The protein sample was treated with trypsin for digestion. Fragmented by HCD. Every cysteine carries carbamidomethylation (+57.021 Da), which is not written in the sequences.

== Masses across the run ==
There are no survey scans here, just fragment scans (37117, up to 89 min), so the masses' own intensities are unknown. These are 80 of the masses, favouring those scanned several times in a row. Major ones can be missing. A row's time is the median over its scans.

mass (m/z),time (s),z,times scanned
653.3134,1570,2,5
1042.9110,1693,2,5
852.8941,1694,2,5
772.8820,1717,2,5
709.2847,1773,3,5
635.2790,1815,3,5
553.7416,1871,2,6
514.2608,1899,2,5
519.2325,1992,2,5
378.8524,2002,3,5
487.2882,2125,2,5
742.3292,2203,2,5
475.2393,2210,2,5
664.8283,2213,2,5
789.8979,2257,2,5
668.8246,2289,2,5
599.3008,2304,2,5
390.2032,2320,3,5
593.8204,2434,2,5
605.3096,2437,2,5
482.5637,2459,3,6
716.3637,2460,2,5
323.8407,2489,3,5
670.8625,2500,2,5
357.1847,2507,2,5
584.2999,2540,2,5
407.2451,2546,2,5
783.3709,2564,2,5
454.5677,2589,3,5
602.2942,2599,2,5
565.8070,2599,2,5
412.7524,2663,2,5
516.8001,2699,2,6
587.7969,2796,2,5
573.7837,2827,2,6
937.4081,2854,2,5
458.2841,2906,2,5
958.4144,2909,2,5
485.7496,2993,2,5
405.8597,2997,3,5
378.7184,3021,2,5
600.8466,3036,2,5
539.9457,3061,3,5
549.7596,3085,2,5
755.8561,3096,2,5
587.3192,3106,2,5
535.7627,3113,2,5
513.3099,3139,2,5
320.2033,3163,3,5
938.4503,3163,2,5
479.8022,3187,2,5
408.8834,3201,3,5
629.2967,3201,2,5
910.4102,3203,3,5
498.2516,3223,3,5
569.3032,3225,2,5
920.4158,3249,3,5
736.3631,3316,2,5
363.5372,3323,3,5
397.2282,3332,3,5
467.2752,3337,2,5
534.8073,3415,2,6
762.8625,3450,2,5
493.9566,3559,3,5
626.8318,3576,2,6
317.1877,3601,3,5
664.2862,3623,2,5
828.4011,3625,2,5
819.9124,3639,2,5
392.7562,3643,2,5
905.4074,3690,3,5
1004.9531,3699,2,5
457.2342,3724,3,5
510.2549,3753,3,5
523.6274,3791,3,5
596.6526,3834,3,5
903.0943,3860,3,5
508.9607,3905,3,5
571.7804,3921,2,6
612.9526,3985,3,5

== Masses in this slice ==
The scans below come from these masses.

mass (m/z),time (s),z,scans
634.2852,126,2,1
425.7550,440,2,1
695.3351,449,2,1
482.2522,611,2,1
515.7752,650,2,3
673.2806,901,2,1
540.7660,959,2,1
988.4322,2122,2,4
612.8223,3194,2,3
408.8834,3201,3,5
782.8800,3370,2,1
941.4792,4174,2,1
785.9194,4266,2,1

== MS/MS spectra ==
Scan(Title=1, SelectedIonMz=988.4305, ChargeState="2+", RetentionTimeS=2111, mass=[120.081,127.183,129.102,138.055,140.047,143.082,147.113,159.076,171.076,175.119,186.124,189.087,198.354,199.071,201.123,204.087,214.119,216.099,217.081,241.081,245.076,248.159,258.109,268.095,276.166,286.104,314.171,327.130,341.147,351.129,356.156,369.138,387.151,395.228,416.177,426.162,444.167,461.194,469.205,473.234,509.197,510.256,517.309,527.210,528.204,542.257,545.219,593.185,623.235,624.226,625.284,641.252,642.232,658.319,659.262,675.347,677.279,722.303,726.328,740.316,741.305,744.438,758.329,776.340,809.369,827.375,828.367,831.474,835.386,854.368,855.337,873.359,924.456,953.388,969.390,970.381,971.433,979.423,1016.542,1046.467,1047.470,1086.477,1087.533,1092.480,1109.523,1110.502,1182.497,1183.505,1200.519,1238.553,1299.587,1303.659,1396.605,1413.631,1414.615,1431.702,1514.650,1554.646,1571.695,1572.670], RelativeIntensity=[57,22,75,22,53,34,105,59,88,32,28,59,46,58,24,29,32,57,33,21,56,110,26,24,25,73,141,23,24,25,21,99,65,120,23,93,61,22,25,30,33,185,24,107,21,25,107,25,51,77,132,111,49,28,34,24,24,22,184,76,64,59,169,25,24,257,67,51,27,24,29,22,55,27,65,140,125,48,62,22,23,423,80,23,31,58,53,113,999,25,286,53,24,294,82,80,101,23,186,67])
Sequences that fit: {"ESSTGTNVNVCTTDDFTK": "almost certain"}
Annotation:
* 147.113 = y1
* 248.159 = y2
* 395.228 = y3
* 510.256 = y4
* 625.284 = y5
* 726.328 = y6
* 827.375 = y7
* 1086.477 = y9
* 1200.519 = y10
* 1299.587 = y11
* 1413.631 = y12
* 1571.695 = y14
* 217.081 = b2
* 677.279 = b7
* 776.340 = b8
* 129.102 = y1-H2O
* 809.369 = y7-H2O
* 969.390 = y8-H2O
* 970.381 = y8-NH3
* 1182.497 = y10-H2O
* 1396.605 = y12-NH3
* 828.367 = y15-NH3++
* 199.071 = b2-H2O
* 286.104 = b3-H2O
* 387.151 = b4-H2O
* 444.167 = b5-H2O
* 545.219 = b6-H2O
* 659.262 = b7-H2O
* 758.329 = b8-H2O
* 873.359 = b9-NH3
* 971.433 = b10-H2O
* 189.087 = a2
* 979.423 = parent-H2O++
* 159.076 = int(TG)
* 186.124 = int(NV-CO)
* 214.119 = int(NV)
* 216.099 = int(TN)
* 120.081 = immonium F

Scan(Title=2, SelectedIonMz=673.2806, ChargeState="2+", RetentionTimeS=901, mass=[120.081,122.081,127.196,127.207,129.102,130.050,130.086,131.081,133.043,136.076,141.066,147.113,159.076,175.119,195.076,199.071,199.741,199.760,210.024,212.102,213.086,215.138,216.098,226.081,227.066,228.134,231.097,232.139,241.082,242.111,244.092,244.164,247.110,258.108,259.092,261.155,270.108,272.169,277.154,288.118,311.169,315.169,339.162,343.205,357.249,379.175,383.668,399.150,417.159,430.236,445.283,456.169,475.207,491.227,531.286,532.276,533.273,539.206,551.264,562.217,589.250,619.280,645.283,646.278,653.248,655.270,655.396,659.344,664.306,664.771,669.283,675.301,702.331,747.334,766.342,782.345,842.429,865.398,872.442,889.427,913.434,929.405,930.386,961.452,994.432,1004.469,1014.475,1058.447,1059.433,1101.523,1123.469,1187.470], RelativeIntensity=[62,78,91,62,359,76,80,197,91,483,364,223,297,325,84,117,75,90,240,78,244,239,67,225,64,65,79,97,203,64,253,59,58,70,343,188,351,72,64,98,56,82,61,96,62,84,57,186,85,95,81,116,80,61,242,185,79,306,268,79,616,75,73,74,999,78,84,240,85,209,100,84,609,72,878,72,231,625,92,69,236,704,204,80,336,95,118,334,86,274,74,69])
Sequences that fit: {"GTEEYLNCM(ox)GR": "almost certain"}
Annotation:
* 175.119 = y1
* 232.139 = y2
* 379.175 = y3
* 539.206 = y4
* 653.248 = y5
* 766.342 = y6
* 383.668 = y6++
* 929.405 = y7
* 1058.447 = y8
* 1187.470 = y9
* 159.076 = b2
* 288.118 = b3
* 417.159 = b4
* 475.207 = y4-CH4SO
* 589.250 = y5-CH4SO
* 702.331 = y6-CH4SO
* 865.398 = y7-CH4SO
* 994.432 = y8-CH4SO
* 141.066 = b2-H2O
* 270.108 = b3-H2O
* 399.150 = b4-H2O
* 562.217 = b5-H2O
* 675.301 = b6-H2O
* 131.081 = a2
* 664.771 = parent-NH3++
* 133.043 = immonium C(cam)
* 136.076 = immonium Y

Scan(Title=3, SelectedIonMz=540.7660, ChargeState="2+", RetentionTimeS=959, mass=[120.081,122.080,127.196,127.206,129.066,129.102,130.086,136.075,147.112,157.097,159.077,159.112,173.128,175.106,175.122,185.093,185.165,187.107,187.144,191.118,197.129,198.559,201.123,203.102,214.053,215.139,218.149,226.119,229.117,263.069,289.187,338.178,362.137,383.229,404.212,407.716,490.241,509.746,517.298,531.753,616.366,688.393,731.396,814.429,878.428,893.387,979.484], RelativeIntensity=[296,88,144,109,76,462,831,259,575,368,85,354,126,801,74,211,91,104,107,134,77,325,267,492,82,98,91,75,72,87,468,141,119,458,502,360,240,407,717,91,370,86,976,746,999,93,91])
Sequences that fit: {"TTM(ox)DVIDAAK": "almost certain"}
Annotation:
* 147.112 = y1
* 218.149 = y2
* 289.187 = y3
* 404.212 = y4
* 517.298 = y5
* 616.366 = y6
* 731.396 = y7
* 878.428 = y8
* 979.484 = y9
* 490.241 = y9++
* 203.102 = b2
* 129.102 = y1-H2O
* 130.086 = y1-NH3
* 201.123 = y2-NH3
* 814.429 = y8-CH4SO
* 185.093 = b2-H2O
* 175.106 = a2
* 531.753 = parent-H2O++
* 229.117 = int(ID)
* 263.069 = int(M(ox)D)
* 362.137 = int(M(ox)DV)

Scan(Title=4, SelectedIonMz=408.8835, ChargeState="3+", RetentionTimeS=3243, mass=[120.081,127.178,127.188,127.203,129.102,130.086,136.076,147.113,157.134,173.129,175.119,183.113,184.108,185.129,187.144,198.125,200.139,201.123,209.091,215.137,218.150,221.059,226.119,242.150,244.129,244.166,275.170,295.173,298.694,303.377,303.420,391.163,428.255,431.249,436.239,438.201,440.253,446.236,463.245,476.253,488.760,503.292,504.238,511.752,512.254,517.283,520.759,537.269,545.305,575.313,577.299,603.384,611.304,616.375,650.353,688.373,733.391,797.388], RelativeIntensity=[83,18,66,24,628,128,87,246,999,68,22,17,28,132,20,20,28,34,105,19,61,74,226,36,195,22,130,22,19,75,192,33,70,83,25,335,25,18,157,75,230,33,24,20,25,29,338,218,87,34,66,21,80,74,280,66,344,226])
Sequences that fit: {"AIDKM(ox)IVM(ox)GSK": "almost certain"}
Annotation:
* 147.113 = y1
* 438.201 = y4
* 537.269 = y5
* 650.353 = y6
* 797.388 = y7
* 463.245 = y8++
* 520.759 = y9++
* 577.299 = y10++
* 185.129 = b2
* 688.373 = b6
* 129.102 = y1-H2O
* 130.086 = y1-NH3
* 733.391 = y7-CH4SO
* 431.249 = y8-CH4SO++
* 488.760 = y9-CH4SO++
* 511.752 = y9-H2O++
* 545.305 = y10-CH4SO++
* 157.134 = a2
* 244.129 = int(DK)
* 391.163 = int(DKM(ox))
* 512.254 = y9-H2O++ M+1

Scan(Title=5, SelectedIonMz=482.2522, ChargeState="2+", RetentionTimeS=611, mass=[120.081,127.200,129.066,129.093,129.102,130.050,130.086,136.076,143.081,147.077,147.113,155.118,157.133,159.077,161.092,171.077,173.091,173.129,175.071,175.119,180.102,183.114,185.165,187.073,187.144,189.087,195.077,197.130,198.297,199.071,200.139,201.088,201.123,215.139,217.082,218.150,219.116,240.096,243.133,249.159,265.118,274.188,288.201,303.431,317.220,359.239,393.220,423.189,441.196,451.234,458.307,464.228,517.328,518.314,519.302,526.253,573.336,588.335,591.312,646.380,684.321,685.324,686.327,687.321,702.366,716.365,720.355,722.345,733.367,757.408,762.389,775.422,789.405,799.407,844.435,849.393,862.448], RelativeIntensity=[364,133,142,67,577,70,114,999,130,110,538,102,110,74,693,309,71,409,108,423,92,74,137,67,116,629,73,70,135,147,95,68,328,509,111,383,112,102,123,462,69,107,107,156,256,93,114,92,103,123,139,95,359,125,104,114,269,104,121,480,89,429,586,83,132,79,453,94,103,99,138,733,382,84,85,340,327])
Sequences that fit: {"TSEESLVAK": "almost certain"}
Annotation:
* 147.113 = y1
* 218.150 = y2
* 317.220 = y3
* 517.328 = y5
* 646.380 = y6
* 775.422 = y7
* 862.448 = y8
* 189.087 = b2
* 129.102 = y1-H2O
* 130.086 = y1-NH3
* 200.139 = y2-H2O
* 201.123 = y2-NH3
* 757.408 = y7-H2O
* 844.435 = y8-H2O
* 171.077 = b2-H2O
* 161.092 = a2

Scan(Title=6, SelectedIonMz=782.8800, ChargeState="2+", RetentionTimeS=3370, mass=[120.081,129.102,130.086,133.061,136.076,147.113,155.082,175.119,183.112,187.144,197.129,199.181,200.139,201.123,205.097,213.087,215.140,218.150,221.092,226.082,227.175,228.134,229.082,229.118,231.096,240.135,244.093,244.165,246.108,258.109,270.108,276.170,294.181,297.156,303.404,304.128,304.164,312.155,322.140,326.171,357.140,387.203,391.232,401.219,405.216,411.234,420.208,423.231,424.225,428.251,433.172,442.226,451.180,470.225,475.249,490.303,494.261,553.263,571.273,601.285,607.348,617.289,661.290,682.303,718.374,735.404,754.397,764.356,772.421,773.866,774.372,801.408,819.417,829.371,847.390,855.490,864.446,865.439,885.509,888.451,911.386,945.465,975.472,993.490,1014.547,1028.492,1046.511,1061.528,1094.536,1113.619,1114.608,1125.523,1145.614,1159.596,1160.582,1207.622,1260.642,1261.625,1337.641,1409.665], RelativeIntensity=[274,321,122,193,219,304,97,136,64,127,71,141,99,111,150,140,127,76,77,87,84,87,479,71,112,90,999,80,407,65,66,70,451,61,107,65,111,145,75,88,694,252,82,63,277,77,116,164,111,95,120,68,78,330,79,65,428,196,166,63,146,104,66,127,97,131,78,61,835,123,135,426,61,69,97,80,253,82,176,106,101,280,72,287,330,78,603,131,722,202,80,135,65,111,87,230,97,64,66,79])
Sequences that fit: {"GPAGGVTIFM(ox)PSEER picked at isotope +1": "about even"}
Annotation:
* 175.119 = y1
* 304.164 = y2
* 617.289 = y5
* 911.386 = y7
* 1125.523 = y9
* 1409.665 = y13
* 155.082 = b2
* 847.390 = y7-CH4SO
* 1061.528 = y9-CH4SO
* 773.866 = parent-NH3++
* 120.081 = immonium F
* 774.372 = parent-NH3++ M+1

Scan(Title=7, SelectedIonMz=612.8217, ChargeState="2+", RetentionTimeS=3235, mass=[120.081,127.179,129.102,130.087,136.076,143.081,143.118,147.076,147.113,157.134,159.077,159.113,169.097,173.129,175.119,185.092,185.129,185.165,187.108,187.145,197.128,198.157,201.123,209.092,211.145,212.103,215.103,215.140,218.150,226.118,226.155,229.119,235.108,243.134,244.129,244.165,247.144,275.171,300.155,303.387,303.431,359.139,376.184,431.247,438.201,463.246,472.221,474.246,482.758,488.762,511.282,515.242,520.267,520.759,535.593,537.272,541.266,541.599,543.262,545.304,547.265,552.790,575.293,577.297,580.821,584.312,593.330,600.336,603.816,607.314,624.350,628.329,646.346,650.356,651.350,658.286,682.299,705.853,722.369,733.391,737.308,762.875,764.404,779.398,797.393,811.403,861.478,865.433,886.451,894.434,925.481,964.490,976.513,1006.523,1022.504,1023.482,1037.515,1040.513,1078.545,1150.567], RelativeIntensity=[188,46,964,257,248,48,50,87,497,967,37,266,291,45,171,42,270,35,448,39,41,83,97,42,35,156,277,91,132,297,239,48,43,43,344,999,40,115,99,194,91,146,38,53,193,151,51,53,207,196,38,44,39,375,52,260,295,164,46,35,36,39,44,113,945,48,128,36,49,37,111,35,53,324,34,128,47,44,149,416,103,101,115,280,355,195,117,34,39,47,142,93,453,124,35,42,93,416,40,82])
Same neutral mass as scan 4, at another charge and at about the same time. The peaks in common include scan 4's y1, y4, y5, y6, y7, y8++, y9++ and y10++.
Sequences that fit: {"AIDKM(ox)IVM(ox)GSK": "almost certain"}
Annotation:
* 147.113 = y1
* 438.201 = y4
* 537.272 = y5
* 650.356 = y6
* 797.393 = y7
* 925.481 = y8
* 463.246 = y8++
* 1040.513 = y9
* 520.759 = y9++
* 577.297 = y10++
* 185.129 = b2
* 300.155 = b3
* 575.293 = b5
* 1078.545 = b10
* 129.102 = y1-H2O
* 130.087 = y1-NH3
* 733.391 = y7-CH4SO
* 431.247 = y8-CH4SO++
* 976.513 = y9-CH4SO
* 1022.504 = y9-H2O
* 1023.482 = y9-NH3
* 488.762 = y9-CH4SO++
* 545.304 = y10-CH4SO++
* 157.134 = a2
* 580.821 = parent-CH4SO++
* 603.816 = parent-H2O++

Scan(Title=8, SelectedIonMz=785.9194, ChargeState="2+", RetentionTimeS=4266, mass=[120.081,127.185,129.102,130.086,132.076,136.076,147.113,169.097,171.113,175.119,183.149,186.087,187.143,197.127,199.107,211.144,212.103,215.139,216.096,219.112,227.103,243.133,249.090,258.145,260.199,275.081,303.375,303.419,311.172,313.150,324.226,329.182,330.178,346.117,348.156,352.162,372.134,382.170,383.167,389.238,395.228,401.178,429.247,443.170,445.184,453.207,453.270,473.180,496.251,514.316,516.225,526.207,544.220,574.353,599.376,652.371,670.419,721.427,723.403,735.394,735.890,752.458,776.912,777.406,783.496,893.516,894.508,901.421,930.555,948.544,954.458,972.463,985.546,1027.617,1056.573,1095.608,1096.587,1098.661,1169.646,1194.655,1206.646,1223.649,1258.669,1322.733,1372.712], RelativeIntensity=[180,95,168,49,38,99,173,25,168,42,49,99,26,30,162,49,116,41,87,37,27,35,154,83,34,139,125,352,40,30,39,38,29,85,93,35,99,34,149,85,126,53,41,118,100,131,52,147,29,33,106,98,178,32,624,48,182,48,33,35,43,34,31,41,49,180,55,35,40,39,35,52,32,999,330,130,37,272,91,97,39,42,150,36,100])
Sequences that fit: {"M(ox)TVQFNLFGGTVLK": "highly likely"}
Annotation:
* 147.113 = y1
* 260.199 = y2
* 574.353 = y6
* 721.427 = y7
* 948.544 = y9
* 1095.608 = y10
* 1322.733 = y12
* 249.090 = b2
* 348.156 = b3
* 129.102 = y1-H2O
* 130.086 = y1-NH3
* 930.555 = y9-H2O
* 1206.646 = y11-NH3
* 776.912 = parent-H2O++
* 777.406 = parent-NH3++
* 120.081 = immonium F
Probable second peptide in the scan: ANNTIYGLAASVFTK [z=2] - b2 186.087, y3 395.228, b4 401.178, y7 723.403, y10 1056.573, y11 1169.646

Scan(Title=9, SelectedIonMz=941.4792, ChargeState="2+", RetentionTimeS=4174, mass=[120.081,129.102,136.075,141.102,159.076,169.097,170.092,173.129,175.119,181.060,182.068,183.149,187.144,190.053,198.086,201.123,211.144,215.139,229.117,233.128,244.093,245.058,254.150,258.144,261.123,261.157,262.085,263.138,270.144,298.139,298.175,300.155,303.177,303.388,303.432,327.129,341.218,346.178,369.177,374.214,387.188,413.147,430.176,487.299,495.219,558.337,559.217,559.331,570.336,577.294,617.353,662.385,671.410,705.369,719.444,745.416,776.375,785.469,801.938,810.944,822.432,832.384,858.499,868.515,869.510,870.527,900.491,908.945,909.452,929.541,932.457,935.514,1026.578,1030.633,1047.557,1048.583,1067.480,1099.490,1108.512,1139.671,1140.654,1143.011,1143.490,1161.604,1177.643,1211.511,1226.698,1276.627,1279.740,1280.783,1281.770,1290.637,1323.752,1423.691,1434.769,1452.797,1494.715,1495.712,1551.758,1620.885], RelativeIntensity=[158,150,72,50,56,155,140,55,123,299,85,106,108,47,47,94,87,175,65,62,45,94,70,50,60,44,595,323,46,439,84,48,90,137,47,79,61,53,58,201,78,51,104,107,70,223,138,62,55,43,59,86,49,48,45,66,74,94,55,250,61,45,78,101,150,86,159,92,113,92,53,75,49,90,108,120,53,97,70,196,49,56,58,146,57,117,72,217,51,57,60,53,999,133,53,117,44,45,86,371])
Sequences that fit: {"NM(ox)PAEPSPLALQDLIEK": "highly likely"}
Annotation:
* 617.353 = y5
* 745.416 = y6
* 858.499 = y7
* 929.541 = y8
* 1139.671 = y10
* 570.336 = y10++
* 1226.698 = y11
* 1323.752 = y12
* 662.385 = y12++
* 1452.797 = y13
* 1620.885 = y15
* 810.944 = y15++
* 262.085 = b2
* 430.176 = b4
* 559.217 = b5
* 129.102 = y1-H2O
* 258.144 = y2-H2O
* 1434.769 = y13-H2O
* 801.938 = y15-H2O++
* 198.086 = b2-CH4SO
* 245.058 = b2-NH3
* 413.147 = b4-NH3
* 495.219 = b5-CH4SO
* 298.139 = int(PAE)
* 298.175 = int(SPL)
Probable second peptide in the scan: ASIDAFDNFDNIALAQR [z=2] - b2 159.076, y1 175.119, y2 303.177, y3 374.214, b4 387.188, y4 487.299, y5 558.337, y8 900.491, y9 1047.557, y10 1161.604, y11 1276.627, y12 1423.691

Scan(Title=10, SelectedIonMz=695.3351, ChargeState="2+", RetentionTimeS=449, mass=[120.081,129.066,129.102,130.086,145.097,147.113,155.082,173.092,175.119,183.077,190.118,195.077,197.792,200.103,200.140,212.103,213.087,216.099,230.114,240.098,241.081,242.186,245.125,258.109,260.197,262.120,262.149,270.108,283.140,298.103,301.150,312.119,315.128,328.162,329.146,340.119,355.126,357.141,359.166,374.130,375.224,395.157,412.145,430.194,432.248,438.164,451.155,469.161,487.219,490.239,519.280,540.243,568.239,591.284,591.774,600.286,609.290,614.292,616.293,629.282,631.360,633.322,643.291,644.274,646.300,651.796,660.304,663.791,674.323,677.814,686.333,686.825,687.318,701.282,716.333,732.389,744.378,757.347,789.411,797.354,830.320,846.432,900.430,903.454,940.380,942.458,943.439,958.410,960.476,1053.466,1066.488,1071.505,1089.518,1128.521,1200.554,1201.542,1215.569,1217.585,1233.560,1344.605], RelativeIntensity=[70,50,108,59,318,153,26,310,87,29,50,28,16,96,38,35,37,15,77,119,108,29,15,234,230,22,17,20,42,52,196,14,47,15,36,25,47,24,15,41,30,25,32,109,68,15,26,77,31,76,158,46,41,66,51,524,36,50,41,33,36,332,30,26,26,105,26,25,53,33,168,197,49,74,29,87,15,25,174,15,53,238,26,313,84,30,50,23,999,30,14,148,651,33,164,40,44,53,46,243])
Sequences that fit: {"TAQEGGGGVNSGDIK": "almost certain"}
Annotation:
* 147.113 = y1
* 260.197 = y2
* 375.224 = y3
* 432.248 = y4
* 519.280 = y5
* 633.322 = y6
* 732.389 = y7
* 789.411 = y8
* 846.432 = y9
* 903.454 = y10
* 960.476 = y11
* 1089.518 = y12
* 1217.585 = y13
* 609.290 = y13++
* 173.092 = b2
* 301.150 = b3
* 430.194 = b4
* 487.219 = b5
* 757.347 = b9
* 129.102 = y1-H2O
* 130.086 = y1-NH3
* 242.186 = y2-H2O
* 616.293 = y6-NH3
* 942.458 = y11-H2O
* 1071.505 = y12-H2O
* 1200.554 = y13-NH3
* 600.286 = y13-H2O++
* 155.082 = b2-H2O
* 283.140 = b3-H2O
* 145.097 = a2
* 686.333 = parent-H2O++
* 686.825 = parent-NH3++
* 200.103 = int(AQ)
* 230.114 = int(QE-CO)
* 240.098 = int(QE-H2O)
* 258.109 = int(QE)
* 315.128 = int(QEG)
* 328.162 = int(GGVN)
* 329.146 = int(AQE)
* 374.130 = int(NSGD)

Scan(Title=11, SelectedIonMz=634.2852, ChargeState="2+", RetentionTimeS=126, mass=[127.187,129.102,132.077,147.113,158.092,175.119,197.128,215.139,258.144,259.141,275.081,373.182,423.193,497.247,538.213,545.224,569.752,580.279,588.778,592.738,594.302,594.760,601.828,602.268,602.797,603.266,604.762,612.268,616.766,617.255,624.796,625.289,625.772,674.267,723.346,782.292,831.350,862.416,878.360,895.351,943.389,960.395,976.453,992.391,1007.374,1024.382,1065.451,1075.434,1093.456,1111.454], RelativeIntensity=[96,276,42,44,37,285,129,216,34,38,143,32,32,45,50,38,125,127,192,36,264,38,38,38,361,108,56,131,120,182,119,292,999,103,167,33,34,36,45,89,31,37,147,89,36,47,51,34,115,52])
Sequences that fit: {"NCNREGFNTR": "almost certain"}
Annotation:
* 175.119 = y1
* 594.302 = y5
* 723.346 = y6
* 497.247 = y8++
* 275.081 = b2
* 545.224 = b4
* 674.267 = b5
* 878.360 = b7
* 992.391 = b8
* 1093.456 = b9
* 158.092 = y1-NH3
* 259.141 = y2-NH3
* 373.182 = y3-NH3
* 862.416 = y7-NH3
* 976.453 = y8-NH3
* 1075.434 = b9-H2O
* 1065.451 = a9
* 625.289 = parent-H2O++
* 625.772 = parent-NH3++

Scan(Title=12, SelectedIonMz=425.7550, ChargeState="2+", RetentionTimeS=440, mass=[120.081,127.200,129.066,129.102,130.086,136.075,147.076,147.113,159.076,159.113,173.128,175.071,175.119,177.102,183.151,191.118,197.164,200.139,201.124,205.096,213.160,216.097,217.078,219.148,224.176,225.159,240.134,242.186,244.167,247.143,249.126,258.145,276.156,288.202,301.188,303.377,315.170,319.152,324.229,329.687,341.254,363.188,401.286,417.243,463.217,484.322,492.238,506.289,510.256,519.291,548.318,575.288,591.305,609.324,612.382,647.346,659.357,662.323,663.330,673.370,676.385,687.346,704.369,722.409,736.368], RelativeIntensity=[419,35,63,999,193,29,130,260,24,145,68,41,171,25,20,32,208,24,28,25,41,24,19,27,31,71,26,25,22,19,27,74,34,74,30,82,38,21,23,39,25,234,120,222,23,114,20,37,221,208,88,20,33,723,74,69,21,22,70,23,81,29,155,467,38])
Sequences that fit: {"KIVFSEK": "almost certain"}
Annotation:
* 147.113 = y1
* 276.156 = y2
* 363.188 = y3
* 510.256 = y4
* 609.324 = y5
* 722.409 = y6
* 242.186 = b2
* 341.254 = b3
* 129.102 = y1-H2O
* 130.086 = y1-NH3
* 258.145 = y2-H2O
* 224.176 = b2-H2O
* 225.159 = b2-NH3
* 324.229 = b3-NH3
* 417.243 = parent-NH3++
* 213.160 = int(IV)
* 219.148 = int(VF-CO)
* 247.143 = int(VF)
* 463.217 = int(VFSE)
* 120.081 = immonium F

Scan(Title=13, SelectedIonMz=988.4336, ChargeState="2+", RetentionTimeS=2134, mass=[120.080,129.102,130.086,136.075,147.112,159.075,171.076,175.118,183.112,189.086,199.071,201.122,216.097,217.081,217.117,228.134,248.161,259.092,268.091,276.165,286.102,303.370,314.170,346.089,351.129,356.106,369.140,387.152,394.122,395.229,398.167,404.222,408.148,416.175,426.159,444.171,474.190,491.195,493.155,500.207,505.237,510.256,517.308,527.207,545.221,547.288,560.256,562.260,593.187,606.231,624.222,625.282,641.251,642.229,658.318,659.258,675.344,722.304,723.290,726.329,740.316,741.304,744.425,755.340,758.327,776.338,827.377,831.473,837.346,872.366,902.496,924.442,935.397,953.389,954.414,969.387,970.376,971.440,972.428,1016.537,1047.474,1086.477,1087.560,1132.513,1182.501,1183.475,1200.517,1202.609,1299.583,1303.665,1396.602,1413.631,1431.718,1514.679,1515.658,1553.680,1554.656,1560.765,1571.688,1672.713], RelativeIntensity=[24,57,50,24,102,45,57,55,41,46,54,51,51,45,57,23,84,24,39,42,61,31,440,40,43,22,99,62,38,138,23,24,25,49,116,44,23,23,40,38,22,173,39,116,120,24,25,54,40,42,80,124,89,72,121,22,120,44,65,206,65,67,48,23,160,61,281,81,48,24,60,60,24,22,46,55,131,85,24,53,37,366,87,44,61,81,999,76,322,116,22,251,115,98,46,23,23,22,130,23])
The same precursor as scan 1 and at about the same time. Recurring here: that scan's y5, y6, y7, y9, y10, y11, y12 and y14.
Sequences that fit: {"ESSTGTNVNVCTTDDFTK": "almost certain"}
Annotation:
* 147.112 = y1
* 248.161 = y2
* 395.229 = y3
* 510.256 = y4
* 625.282 = y5
* 726.329 = y6
* 827.377 = y7
* 1086.477 = y9
* 1200.517 = y10
* 1299.583 = y11
* 1413.631 = y12
* 1514.679 = y13
* 1571.688 = y14
* 217.081 = b2
* 776.338 = b8
* 129.102 = y1-H2O
* 130.086 = y1-NH3
* 970.376 = y8-NH3
* 1182.501 = y10-H2O
* 1396.602 = y12-NH3
* 1553.680 = y14-H2O
* 199.071 = b2-H2O
* 286.102 = b3-H2O
* 387.152 = b4-H2O
* 444.171 = b5-H2O
* 545.221 = b6-H2O
* 659.258 = b7-H2O
* 758.327 = b8-H2O
* 872.366 = b9-H2O
* 971.440 = b10-H2O
* 972.428 = b10-NH3
* 189.086 = a2
* 159.075 = int(TG)
* 216.097 = int(TN)
* 120.080 = immonium F

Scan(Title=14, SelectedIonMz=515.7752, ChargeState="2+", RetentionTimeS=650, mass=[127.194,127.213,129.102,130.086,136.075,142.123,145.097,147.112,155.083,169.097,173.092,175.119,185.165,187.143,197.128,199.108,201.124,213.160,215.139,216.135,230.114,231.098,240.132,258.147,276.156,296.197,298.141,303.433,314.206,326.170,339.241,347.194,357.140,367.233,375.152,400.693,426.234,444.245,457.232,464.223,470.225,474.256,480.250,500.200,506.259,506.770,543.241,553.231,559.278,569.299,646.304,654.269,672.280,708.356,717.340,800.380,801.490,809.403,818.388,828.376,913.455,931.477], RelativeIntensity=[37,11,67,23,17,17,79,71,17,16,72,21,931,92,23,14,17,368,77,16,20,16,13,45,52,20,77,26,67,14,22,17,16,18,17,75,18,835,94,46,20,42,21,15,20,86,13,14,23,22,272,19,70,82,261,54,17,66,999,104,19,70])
Sequences that fit: {"VLTASDPAEK": "almost certain"}
Annotation:
* 147.112 = y1
* 276.156 = y2
* 347.194 = y3
* 444.245 = y4
* 559.278 = y5
* 646.304 = y6
* 717.340 = y7
* 818.388 = y8
* 931.477 = y9
* 213.160 = b2
* 314.206 = b3
* 129.102 = y1-H2O
* 130.086 = y1-NH3
* 258.147 = y2-H2O
* 426.234 = y4-H2O
* 800.380 = y8-H2O
* 400.693 = y8-H2O++
* 913.455 = y9-H2O
* 457.232 = y9-H2O++
* 296.197 = b3-H2O
* 367.233 = b4-H2O
* 569.299 = b6-H2O
* 185.165 = a2
* 506.770 = parent-H2O++
* 145.097 = int(TA-CO)
* 155.083 = int(TA-H2O)
* 169.097 = int(PA)
* 173.092 = int(TA)
* 187.143 = int(LT-CO)
* 197.128 = int(LT-H2O)
* 215.139 = int(LT)
* 298.141 = int(PAE)
* 375.152 = int(TASD)

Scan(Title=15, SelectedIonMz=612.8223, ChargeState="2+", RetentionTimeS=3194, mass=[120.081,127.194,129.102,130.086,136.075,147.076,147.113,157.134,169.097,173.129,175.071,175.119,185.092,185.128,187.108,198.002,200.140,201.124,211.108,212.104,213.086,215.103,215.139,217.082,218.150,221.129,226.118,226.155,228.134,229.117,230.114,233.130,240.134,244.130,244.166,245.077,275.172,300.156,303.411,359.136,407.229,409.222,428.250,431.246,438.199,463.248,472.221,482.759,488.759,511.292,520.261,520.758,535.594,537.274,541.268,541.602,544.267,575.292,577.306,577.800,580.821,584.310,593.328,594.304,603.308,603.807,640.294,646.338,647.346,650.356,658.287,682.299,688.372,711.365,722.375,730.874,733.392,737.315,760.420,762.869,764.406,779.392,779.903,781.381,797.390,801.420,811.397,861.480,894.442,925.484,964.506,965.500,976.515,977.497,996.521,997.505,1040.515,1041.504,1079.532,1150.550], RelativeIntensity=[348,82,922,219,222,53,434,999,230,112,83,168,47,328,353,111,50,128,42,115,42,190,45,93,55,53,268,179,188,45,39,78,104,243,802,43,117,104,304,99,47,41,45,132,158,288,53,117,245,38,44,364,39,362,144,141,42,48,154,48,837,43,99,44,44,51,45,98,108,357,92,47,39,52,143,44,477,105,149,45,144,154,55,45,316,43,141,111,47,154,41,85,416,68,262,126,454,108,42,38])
The same precursor as scan 7. The peaks in common include scan 7's y5, y6, y7, y8, y8++, y9, y9++ and y10++.
Sequences that fit: {"AIDKM(ox)IVM(ox)GSK": "almost certain"}
Annotation:
* 147.113 = y1
* 438.199 = y4
* 537.274 = y5
* 650.356 = y6
* 797.390 = y7
* 925.484 = y8
* 463.248 = y8++
* 1040.515 = y9
* 520.758 = y9++
* 577.306 = y10++
* 185.128 = b2
* 300.156 = b3
* 428.250 = b4
* 575.292 = b5
* 688.372 = b6
* 129.102 = y1-H2O
* 130.086 = y1-NH3
* 733.392 = y7-CH4SO
* 779.392 = y7-H2O
* 431.246 = y8-CH4SO++
* 976.515 = y9-CH4SO
* 488.759 = y9-CH4SO++
* 511.292 = b5-CH4SO
* 157.134 = a2
* 580.821 = parent-CH4SO++
* 603.807 = parent-H2O++

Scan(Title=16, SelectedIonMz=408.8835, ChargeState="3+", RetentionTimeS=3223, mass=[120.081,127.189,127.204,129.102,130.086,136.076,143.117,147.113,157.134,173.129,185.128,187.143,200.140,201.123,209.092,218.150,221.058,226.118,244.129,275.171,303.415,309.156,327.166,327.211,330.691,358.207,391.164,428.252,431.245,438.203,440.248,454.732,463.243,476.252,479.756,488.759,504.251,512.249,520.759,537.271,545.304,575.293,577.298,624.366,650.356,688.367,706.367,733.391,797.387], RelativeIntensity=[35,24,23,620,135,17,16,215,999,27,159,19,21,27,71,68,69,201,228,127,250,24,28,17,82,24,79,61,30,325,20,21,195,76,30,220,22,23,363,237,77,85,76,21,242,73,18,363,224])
Same precursor as scan 4 and at about the same time. Shared peaks include that scan's y1, y4, y5, y6, y7, y8++, y9++ and y10++.
Sequences that fit: {"AIDKM(ox)IVM(ox)GSK": "almost certain"}
Annotation:
* 147.113 = y1
* 438.203 = y4
* 537.271 = y5
* 650.356 = y6
* 797.387 = y7
* 463.243 = y8++
* 520.759 = y9++
* 577.298 = y10++
* 185.128 = b2
* 428.252 = b4
* 575.293 = b5
* 688.367 = b6
* 129.102 = y1-H2O
* 130.086 = y1-NH3
* 733.391 = y7-CH4SO
* 431.245 = y8-CH4SO++
* 454.732 = y8-NH3++
* 488.759 = y9-CH4SO++
* 512.249 = y9-NH3++
* 545.304 = y10-CH4SO++
* 157.134 = a2
* 244.129 = int(DK)
* 391.164 = int(DKM(ox))
* 504.251 = int(IDKM(ox))

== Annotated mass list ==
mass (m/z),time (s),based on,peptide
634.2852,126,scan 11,NCNREGFNTR
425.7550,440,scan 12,KIVFSEK
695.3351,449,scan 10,TAQEGGGGVNSGDIK
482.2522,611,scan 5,TSEESLVAK
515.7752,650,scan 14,VLTASDPAEK
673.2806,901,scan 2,GTEEYLNCM(ox)GR
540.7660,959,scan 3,TTM(ox)DVIDAAK
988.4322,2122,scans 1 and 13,ESSTGTNVNVCTTDDFTK
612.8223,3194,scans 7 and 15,AIDKM(ox)IVM(ox)GSK
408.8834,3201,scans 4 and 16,AIDKM(ox)IVM(ox)GSK
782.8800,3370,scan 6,GPAGGVTIFM(ox)PSEER picked at isotope +1 (only a guess)
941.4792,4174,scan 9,NM(ox)PAEPSPLALQDLIEK
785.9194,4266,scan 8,M(ox)TVQFNLFGGTVLK